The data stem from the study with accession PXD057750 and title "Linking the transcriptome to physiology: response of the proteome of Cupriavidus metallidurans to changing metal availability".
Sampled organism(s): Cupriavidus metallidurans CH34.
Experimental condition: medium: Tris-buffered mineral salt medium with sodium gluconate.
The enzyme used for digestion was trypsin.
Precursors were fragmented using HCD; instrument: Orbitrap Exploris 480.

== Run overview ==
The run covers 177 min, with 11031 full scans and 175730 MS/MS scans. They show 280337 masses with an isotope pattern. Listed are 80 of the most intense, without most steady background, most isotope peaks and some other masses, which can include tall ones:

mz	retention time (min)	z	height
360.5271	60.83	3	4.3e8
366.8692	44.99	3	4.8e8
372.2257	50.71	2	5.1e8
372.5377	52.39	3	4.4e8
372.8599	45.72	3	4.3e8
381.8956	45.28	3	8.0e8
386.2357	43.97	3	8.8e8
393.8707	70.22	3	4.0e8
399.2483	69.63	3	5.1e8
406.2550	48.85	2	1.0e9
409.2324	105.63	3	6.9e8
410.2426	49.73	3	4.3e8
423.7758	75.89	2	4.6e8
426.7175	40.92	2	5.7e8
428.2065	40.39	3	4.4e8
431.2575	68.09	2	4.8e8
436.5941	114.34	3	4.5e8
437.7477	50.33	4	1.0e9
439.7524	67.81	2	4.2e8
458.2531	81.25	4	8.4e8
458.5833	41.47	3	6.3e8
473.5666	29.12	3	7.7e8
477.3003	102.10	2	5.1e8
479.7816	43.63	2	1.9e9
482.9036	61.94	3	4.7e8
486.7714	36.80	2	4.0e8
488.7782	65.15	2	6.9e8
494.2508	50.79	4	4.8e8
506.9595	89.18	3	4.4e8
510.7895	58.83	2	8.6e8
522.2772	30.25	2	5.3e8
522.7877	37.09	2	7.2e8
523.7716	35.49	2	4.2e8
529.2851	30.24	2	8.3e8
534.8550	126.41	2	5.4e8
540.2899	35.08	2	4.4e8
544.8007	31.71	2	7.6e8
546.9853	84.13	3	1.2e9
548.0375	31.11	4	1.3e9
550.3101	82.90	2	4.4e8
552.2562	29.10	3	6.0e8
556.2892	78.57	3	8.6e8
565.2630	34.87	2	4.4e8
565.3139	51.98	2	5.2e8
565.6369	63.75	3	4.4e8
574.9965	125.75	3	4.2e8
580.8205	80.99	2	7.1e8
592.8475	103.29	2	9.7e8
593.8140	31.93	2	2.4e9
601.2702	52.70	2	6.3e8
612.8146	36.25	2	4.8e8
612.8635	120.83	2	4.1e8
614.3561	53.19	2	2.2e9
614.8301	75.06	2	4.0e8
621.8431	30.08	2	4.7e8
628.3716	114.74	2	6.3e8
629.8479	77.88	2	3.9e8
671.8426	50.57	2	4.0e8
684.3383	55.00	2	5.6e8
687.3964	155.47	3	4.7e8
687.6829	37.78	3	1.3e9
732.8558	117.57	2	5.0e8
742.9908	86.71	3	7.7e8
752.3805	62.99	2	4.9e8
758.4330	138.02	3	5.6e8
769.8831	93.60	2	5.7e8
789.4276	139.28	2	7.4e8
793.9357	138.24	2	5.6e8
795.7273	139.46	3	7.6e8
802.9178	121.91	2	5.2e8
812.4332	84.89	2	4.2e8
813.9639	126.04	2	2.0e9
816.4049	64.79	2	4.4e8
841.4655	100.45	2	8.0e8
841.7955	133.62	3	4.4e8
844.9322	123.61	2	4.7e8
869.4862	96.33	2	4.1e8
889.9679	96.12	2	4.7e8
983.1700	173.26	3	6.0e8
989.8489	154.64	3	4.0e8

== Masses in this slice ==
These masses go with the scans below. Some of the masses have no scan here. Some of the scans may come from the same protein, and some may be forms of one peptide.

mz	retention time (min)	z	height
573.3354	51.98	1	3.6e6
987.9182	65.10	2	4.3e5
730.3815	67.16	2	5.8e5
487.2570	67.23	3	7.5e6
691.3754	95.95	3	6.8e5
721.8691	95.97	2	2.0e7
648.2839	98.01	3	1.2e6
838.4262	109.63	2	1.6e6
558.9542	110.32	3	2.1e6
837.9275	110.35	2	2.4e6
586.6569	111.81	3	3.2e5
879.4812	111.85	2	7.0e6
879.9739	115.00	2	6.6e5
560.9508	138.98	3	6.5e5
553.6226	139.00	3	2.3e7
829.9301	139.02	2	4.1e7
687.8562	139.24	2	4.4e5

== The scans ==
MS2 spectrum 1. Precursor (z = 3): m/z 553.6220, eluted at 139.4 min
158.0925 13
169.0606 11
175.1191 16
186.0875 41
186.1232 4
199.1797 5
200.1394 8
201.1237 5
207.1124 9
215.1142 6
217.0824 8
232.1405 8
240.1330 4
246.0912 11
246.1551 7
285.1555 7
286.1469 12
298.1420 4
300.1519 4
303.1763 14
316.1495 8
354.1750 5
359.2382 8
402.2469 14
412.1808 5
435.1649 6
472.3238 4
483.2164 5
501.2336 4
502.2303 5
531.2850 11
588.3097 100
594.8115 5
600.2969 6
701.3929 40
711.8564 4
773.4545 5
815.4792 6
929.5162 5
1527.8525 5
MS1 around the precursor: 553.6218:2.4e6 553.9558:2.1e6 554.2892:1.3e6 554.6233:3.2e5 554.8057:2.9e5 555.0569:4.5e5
Fragment matches: 175.1191 y1; 232.1405 y2; 303.1763 y3; 402.2469 y4; 531.2850 y5; 588.3097 y6; 701.3929 y7; 186.0875 b2; 285.1555 b3; 501.2336 b5; 600.2969 b6; 215.1142 y2-NH3; 286.1469 y3-NH3; 169.0606 b2-NH3; 354.1750 b4-H2O; 483.2164 b5-H2O; 158.0925 a2; 217.0824 internal SE; 246.0912 internal MN; 298.1420 internal VSE-H2O; 316.1495 internal VSE
Candidate: ANVSEVMNIIGEVAGR
Estimated probability: 0.99
From: Ribose-phosphate pyrophosphokinase (prs, Q1LRQ1)

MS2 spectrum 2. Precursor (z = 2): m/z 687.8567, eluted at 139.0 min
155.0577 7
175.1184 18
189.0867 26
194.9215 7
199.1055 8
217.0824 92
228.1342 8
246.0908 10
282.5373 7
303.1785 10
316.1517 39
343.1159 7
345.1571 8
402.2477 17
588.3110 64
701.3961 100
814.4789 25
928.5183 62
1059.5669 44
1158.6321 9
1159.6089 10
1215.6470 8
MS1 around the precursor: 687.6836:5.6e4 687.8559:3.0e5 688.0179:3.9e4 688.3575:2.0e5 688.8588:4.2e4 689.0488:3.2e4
Compared with scan 1, this peptide measures about 284.15 Da lighter. The peaks in common include scan 1's y1, y3, y4, y6 and y7. Moved by the same mass: that scan's b5 to 217.0824 (b2 here), b6 to 316.1517 (b3 here).
Fragment matches: 175.1184 y1; 303.1785 y3; 402.2477 y4; 588.3110 y6; 701.3961 y7; 814.4789 y8; 928.5183 y9; 1059.5669 y10; 1158.6321 y11; 217.0824 b2; 316.1517 b3; 189.0867 a2; 228.1342 internal NI; 246.0908 internal MN; 345.1571 internal VMN
Candidate: SEVMNIIGEVAGR
Estimated probability: 0.99
From: Ribose-phosphate pyrophosphokinase (prs, Q1LRQ1)

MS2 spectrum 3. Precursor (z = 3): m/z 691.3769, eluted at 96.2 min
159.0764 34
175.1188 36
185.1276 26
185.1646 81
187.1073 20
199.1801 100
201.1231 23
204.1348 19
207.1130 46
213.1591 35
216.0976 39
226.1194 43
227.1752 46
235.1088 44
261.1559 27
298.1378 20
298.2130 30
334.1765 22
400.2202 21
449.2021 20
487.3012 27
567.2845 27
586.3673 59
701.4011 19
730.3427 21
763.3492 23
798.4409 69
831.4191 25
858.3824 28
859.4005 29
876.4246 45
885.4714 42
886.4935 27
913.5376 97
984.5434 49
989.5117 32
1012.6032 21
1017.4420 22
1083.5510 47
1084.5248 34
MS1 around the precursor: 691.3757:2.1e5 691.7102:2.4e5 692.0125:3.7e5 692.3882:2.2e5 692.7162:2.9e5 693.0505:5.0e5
Fragment matches: 175.1188 y1; 487.3012 y5; 586.3673 y6; 701.4011 y7; 798.4409 y8; 885.4714 y9; 984.5434 y10; 763.3492 b6; 876.4246 b7; 989.5117 b8; 298.1378 b2-NH3; 859.4005 b7-NH3
Candidate: EK(+57.02)NYGNLLVVSPDVGGVVR
Estimated probability: 0.55
Alternatives: (+57.02)-EKNYGNLLVVSPDVGGVVR (0.15)
Same sequence; the site is what is uncertain.
From: Ribose-phosphate pyrophosphokinase (prs, Q1LRQ1), if the peptide is right

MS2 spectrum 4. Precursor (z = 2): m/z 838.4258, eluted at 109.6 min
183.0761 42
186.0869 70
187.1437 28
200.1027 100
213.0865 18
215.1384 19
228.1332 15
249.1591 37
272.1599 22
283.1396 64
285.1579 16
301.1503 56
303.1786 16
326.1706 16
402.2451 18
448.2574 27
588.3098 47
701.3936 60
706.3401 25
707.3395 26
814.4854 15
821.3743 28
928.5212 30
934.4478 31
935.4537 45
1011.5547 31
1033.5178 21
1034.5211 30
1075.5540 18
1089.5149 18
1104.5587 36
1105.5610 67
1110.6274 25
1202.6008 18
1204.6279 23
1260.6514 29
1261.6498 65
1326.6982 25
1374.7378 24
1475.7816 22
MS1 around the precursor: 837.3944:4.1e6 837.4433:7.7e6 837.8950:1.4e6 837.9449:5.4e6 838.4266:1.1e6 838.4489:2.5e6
Fragment matches: 303.1786 y3; 402.2451 y4; 588.3098 y6; 701.3936 y7; 814.4854 y8; 928.5212 y9; 1075.5540 y10; 186.0869 b2; 285.1579 b3; 1011.5547 y10-CH4SO; 1110.6274 y11-CH4SO; 1326.6982 y13-CH4SO; 228.1332 internal VAG; 283.1396 internal NVS-H2O; 301.1503 internal NVS
Candidate: ANVSEVM(+15.99)NIIGEVAGR at M+1
Estimated probability: 0.98
From: Ribose-phosphate pyrophosphokinase (prs, Q1LRQ1)

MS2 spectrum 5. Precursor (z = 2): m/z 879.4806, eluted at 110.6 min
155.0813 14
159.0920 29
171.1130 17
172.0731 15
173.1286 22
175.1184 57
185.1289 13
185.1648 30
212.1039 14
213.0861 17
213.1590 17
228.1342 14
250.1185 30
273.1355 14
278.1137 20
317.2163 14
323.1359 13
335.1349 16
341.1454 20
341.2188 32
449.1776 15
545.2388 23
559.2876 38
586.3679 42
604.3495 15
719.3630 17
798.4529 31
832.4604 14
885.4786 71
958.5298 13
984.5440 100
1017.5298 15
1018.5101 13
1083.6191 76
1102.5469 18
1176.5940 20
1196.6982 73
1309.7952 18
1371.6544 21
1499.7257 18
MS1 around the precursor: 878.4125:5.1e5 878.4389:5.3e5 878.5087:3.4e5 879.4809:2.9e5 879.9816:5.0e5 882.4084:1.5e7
Fragment matches: 175.1184 y1; 586.3679 y6; 798.4529 y8; 885.4786 y9; 984.5440 y10; 1083.6191 y11; 1196.6982 y12; 1309.7952 y13; 278.1137 b2; 335.1349 b3; 449.1776 b4; 545.2388 b5-NH3; 250.1185 a2; 172.0731 internal GN; 185.1648 internal LV-CO; 213.0861 internal PD; 213.1590 internal LV; 228.1342 internal NL; 341.2188 internal NLL
Candidate: NYGNLLVVSPDVGGVVR
Estimated probability: 0.99
From: Ribose-phosphate pyrophosphokinase (prs, Q1LRQ1)

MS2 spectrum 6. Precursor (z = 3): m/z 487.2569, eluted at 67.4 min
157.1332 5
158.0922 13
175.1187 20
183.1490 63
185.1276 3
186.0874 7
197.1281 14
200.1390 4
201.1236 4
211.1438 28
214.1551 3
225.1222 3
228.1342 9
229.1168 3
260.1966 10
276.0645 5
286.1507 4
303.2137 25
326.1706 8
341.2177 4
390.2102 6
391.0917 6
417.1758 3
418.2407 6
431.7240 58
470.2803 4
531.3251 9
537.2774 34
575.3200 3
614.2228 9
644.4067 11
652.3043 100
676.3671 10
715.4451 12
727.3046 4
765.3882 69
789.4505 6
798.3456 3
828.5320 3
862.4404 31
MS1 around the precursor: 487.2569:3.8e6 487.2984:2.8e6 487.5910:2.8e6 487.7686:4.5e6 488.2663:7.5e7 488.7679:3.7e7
Fragment matches: 175.1187 y1; 303.2137 y2; 418.2407 y3; 531.3251 y4; 644.4067 y5; 715.4451 y6; 828.5320 y7; 158.0922 y1-NH3; 225.1222 b2-NH3; 614.2228 b5-H2O; 727.3046 b6-H2O; 798.3456 b7-H2O; 214.1551 a2
Candidate: QLDC(+57.02)DLAIIDKR
Estimated probability: 0.99
From: Ribose-phosphate pyrophosphokinase (prs, Q1LRQ1)

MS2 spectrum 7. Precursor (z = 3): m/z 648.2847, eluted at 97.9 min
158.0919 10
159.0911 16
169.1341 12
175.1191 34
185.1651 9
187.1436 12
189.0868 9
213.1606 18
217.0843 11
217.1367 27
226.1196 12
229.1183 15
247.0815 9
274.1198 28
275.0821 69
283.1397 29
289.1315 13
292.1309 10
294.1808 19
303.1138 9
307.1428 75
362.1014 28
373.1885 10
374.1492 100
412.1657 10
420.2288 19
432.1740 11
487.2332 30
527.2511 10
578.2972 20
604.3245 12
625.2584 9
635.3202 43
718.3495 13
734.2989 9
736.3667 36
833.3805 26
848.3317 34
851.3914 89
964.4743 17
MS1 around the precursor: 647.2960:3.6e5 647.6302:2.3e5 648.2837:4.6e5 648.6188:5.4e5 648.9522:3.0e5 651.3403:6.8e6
Fragment matches: 307.1428 y2; 420.2288 y3; 578.2972 y5; 635.3202 y6; 736.3667 y7; 851.3914 y8; 964.4743 y9; 275.0821 b2; 374.1492 b3; 487.2332 b4; 848.3317 b7; 289.1315 y2-H2O; 718.3495 y7-H2O; 833.3805 y8-H2O; 247.0815 a2; 185.1651 internal VI-CO; 189.0868 internal DT-CO; 213.1606 internal VI; 217.0843 internal DT; 229.1183 internal ID; 274.1198 internal LC(+57.02); 362.1014 internal MDD; 373.1885 internal C(+57.02)VI
Candidate: NC(+57.02)VIMDDMIDTGGTLC(+57.02)K
Estimated probability: 0.99
From: Ribose-phosphate pyrophosphokinase (prs, Q1LRQ1)

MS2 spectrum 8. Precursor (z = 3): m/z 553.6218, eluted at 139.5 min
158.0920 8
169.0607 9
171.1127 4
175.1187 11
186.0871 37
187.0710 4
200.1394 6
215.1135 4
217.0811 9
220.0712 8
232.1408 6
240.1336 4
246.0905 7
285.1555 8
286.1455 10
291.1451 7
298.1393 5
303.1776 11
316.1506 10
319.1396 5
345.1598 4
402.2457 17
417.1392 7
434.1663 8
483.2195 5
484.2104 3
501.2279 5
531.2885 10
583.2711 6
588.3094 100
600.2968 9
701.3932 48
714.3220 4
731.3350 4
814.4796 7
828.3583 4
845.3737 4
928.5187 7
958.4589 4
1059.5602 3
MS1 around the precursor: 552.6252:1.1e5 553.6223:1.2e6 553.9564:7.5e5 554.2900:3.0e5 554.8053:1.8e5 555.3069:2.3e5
The same precursor as scan 1 and at about the same time. The peaks in common include that scan's b6, y1, y2, y3, y4, y5, y6 and y7.
Fragment matches: 175.1187 y1; 232.1408 y2; 303.1776 y3; 402.2457 y4; 531.2885 y5; 588.3094 y6; 701.3932 y7; 814.4796 y8; 928.5187 y9; 1059.5602 y10; 186.0871 b2; 285.1555 b3; 501.2279 b5; 600.2968 b6; 731.3350 b7; 845.3737 b8; 958.4589 b9; 215.1135 y2-NH3; 169.0607 b2-NH3; 483.2195 b5-H2O; 583.2711 b6-NH3; 828.3583 b8-NH3; 158.0920 a2; 171.1127 internal IG; 187.0710 internal GE; 217.0811 internal SE; 246.0905 internal MN; 298.1393 internal VSE-H2O; 316.1506 internal VSE; 345.1598 internal VMN
Candidate: ANVSEVMNIIGEVAGR
Estimated probability: 0.99
From: Ribose-phosphate pyrophosphokinase (prs, Q1LRQ1)

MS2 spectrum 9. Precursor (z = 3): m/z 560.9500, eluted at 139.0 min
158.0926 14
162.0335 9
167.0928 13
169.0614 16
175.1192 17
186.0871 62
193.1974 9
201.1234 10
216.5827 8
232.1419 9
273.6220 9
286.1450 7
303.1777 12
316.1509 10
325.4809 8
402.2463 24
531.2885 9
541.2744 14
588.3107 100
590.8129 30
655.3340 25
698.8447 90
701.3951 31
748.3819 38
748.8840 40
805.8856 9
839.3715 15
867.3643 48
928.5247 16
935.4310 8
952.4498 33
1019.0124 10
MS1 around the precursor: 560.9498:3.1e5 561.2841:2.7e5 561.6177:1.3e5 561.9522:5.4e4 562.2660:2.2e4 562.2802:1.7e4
Fragment matches: none made
Candidate: unidentified

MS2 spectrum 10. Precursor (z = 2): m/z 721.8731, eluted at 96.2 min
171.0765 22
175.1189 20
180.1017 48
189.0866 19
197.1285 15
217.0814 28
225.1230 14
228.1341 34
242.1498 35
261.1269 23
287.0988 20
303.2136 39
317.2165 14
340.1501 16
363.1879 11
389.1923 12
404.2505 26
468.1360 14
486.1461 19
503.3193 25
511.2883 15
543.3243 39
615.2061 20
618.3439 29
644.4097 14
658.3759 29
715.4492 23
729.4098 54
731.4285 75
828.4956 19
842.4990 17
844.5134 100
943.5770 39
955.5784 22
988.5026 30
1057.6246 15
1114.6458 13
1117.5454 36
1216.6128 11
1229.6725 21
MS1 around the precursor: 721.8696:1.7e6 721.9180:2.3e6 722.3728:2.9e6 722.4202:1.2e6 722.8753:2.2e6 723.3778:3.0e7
Against scan 6, this peptide measures about 17.02 Da lighter. Recurring here: scan 6's y1, y2, y5 and y6.
Fragment matches: 175.1189 y1; 303.2136 y2; 644.4097 y5; 715.4492 y6; 225.1230 b2; 340.1501 b3; 615.2061 b5; 197.1285 a2
Candidate: (-17.03)-QLDC(+57.02)DLAIIDKR
Estimated probability: 0.90
From: Ribose-phosphate pyrophosphokinase (prs, Q1LRQ1)
Probable co-eluting peptide: LM(+15.99)QVLLAPVVSEK, 2+, precursor 721.92. Ions: 261.1269 b2; 363.1879 y3; 658.3759 y6; 729.4098 y7; 842.4990 y8; 955.5784 y9

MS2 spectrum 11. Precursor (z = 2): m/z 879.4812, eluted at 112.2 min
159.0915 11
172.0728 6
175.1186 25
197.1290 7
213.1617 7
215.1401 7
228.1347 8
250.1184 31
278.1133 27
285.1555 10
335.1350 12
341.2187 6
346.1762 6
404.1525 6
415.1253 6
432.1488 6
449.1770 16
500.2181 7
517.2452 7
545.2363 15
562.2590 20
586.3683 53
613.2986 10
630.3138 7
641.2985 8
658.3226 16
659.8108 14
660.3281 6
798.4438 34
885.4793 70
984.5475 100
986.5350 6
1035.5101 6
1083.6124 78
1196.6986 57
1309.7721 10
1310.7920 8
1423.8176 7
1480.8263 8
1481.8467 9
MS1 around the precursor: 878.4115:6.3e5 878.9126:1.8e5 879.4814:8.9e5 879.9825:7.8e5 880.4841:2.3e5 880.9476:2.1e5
The same precursor as scan 5, but 2 min later. Shared peaks include that scan's y1, y6, y8, y9, y10, y11, y12 and y13.
Fragment matches: 175.1186 y1; 586.3683 y6; 798.4438 y8; 885.4793 y9; 984.5475 y10; 1083.6124 y11; 1196.6986 y12; 1309.7721 y13; 1423.8176 y14; 1480.8263 y15; 278.1133 b2; 335.1350 b3; 449.1770 b4; 562.2590 b5; 432.1488 b4-NH3; 545.2363 b5-NH3; 658.3226 b6-NH3; 250.1184 a2; 172.0728 internal GN; 228.1347 internal NL; 285.1555 internal GNL; 341.2187 internal NLL
Candidate: NYGNLLVVSPDVGGVVR
Estimated probability: 0.99
From: Ribose-phosphate pyrophosphokinase (prs, Q1LRQ1)

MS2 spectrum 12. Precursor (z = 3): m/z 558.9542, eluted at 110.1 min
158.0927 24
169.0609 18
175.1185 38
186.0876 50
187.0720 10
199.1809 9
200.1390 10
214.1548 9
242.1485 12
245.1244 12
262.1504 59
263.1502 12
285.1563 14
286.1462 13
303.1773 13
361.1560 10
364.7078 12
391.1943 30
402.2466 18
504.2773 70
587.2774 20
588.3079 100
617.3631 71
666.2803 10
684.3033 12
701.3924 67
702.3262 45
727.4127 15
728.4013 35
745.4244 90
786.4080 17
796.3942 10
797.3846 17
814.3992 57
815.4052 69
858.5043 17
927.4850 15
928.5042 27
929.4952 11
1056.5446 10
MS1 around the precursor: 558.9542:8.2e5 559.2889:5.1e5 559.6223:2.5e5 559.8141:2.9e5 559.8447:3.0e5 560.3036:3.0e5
Against scan 1, this peptide measures about 16.00 Da heavier. Recurring here: that scan's b2, b3, y1, y3, y4, y6 and y7.
Fragment matches: 175.1185 y1; 303.1773 y3; 402.2466 y4; 588.3079 y6; 701.3924 y7; 928.5042 y9; 186.0876 b2; 285.1563 b3; 286.1462 y3-NH3; 169.0609 b2-NH3; 158.0927 a2; 361.1560 internal VM(+15.99)N
Candidate: ANVSEVM(+15.99)NIIGEVAGR
Estimated probability: 0.99
From: Ribose-phosphate pyrophosphokinase (prs, Q1LRQ1)
Probable co-eluting peptide: KGNTGENLLQLLESR, 3+, precursor 557.97. Ions: 262.1504 y2; 391.1943 y3; 504.2773 y4; 587.2774 b6; 617.3631 y5; 745.4244 y6; 814.3992 b8; 858.5043 y7; 927.4850 b9

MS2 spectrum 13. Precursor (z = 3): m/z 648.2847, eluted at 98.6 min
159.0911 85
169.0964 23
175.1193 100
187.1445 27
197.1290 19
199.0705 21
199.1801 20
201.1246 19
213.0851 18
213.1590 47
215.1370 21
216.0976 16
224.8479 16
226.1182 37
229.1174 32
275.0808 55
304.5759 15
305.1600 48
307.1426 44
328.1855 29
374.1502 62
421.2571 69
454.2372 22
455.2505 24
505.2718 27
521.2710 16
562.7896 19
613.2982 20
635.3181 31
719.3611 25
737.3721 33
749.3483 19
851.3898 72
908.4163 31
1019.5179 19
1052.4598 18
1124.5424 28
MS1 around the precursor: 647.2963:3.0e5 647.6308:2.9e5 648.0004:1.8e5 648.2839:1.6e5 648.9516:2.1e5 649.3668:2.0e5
Same precursor as scan 7. Recurring here: that scan's b2, b3, y2, y6 and y8.
Fragment matches: 307.1426 y2; 521.2710 y4; 635.3181 y6; 851.3898 y8; 275.0808 b2; 374.1502 b3; 216.0976 internal TGG
Candidate: NC(+57.02)VIMDDMIDTGGTLC(+57.02)K
Estimated probability: 0.90
From: Ribose-phosphate pyrophosphokinase (prs, Q1LRQ1)

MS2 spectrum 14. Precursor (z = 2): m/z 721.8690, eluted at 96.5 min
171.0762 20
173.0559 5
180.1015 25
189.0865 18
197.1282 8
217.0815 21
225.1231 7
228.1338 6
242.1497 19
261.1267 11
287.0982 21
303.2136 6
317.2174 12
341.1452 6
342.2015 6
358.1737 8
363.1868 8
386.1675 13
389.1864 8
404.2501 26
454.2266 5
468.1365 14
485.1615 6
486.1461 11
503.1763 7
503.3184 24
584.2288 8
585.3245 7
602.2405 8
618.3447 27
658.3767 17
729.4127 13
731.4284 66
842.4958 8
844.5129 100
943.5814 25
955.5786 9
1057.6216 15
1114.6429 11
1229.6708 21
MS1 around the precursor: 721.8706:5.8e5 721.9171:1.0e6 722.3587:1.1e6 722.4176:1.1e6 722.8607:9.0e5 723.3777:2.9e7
Fragment matches: 303.2136 y2; 225.1231 b2; 197.1282 a2
Candidate: (-17.03)-QLDC(+57.02)DLAIIDKR
Estimated probability: 0.60
From: Ribose-phosphate pyrophosphokinase (prs, Q1LRQ1), if the peptide is right
Probable co-eluting peptide: LM(+15.99)QVLLAPVVSEK, 2+, precursor 721.92. Ions: 261.1267 b2; 363.1868 y3; 389.1864 b3; 658.3767 y6; 729.4127 y7; 842.4958 y8; 955.5786 y9

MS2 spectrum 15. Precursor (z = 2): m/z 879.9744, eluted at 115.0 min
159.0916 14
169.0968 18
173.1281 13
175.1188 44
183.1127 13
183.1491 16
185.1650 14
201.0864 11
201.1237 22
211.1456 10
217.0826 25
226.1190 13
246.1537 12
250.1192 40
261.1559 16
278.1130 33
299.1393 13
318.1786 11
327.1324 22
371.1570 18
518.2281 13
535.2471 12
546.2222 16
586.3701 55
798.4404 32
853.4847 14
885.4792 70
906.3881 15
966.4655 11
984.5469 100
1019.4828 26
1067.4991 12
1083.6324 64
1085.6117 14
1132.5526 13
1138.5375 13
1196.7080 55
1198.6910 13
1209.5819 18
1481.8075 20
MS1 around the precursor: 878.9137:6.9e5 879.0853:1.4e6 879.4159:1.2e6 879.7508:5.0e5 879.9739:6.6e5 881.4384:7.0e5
Against scan 11, this peptide measures about 0.99 Da heavier. The peaks in common include scan 11's b2, y1, y6, y8, y9, y10, y11 and y12. Shifted by that mass: scan 11's y15 to 1481.8075.
Fragment matches: 175.1188 y1; 586.3701 y6; 798.4404 y8; 885.4792 y9; 984.5469 y10; 1083.6324 y11; 1196.7080 y12; 1481.8075 y15; 278.1130 b2; 546.2222 b5-NH3; 250.1192 a2
Candidate: NYGN(+0.98)LLVVSPDVGGVVR
Estimated probability: 0.95
From: Ribose-phosphate pyrophosphokinase (prs, Q1LRQ1)

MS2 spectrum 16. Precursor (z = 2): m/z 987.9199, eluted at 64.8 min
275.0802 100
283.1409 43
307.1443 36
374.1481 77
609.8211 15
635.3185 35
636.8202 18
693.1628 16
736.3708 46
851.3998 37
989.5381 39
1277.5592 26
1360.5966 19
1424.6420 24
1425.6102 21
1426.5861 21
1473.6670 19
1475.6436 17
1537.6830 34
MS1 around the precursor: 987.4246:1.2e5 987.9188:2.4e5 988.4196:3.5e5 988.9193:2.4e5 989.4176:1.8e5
Against scan 7, the neutral mass is about 31.99 Da heavier. Recurring here: scan 7's b2, b3, y2, y6, y7 and y8.
Fragment matches: 307.1443 y2; 635.3185 y6; 736.3708 y7; 851.3998 y8; 275.0802 b2; 374.1481 b3; 1537.6830 y14-CH4SO
Candidate: NC(+57.02)VIM(+15.99)DDM(+15.99)IDTGGTLC(+57.02)K
Estimated probability: 0.90
From: Ribose-phosphate pyrophosphokinase (prs, Q1LRQ1)

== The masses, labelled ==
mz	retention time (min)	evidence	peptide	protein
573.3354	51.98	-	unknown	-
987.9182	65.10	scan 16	NC(+57.02)VIM(+15.99)DDM(+15.99)IDTGGTLC(+57.02)K	prs
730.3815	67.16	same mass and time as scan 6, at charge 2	QLDC(+57.02)DLAIIDKR	prs
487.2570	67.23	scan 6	QLDC(+57.02)DLAIIDKR	prs
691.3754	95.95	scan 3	EK(+57.02)NYGNLLVVSPDVGGVVR (uncertain)	prs, if the peptide is right
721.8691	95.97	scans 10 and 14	(-17.03)-QLDC(+57.02)DLAIIDKR	prs
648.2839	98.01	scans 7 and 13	NC(+57.02)VIMDDMIDTGGTLC(+57.02)K	prs
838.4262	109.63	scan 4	ANVSEVM(+15.99)NIIGEVAGR at M+1	prs
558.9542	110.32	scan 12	ANVSEVM(+15.99)NIIGEVAGR	prs
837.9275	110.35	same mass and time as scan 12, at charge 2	ANVSEVM(+15.99)NIIGEVAGR	prs
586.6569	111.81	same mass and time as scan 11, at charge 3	NYGNLLVVSPDVGGVVR	prs
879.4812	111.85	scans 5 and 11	NYGNLLVVSPDVGGVVR	prs
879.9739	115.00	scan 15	NYGN(+0.98)LLVVSPDVGGVVR	prs
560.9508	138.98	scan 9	unknown	-
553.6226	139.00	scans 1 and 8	ANVSEVMNIIGEVAGR	prs
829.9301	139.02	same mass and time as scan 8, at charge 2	ANVSEVMNIIGEVAGR	prs
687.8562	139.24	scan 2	SEVMNIIGEVAGR	prs

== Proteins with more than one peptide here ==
- Scans 1, 2, 4, 5, 6, 7, 8, 10, 11, 12, 13, 15 and 16: 5 peptides of Ribose-phosphate pyrophosphokinase (prs, Q1LRQ1). These scans cover residues 162-178, 185-196 and 200-232 of its 317 residues. Scans 3 and 14 may belong here too.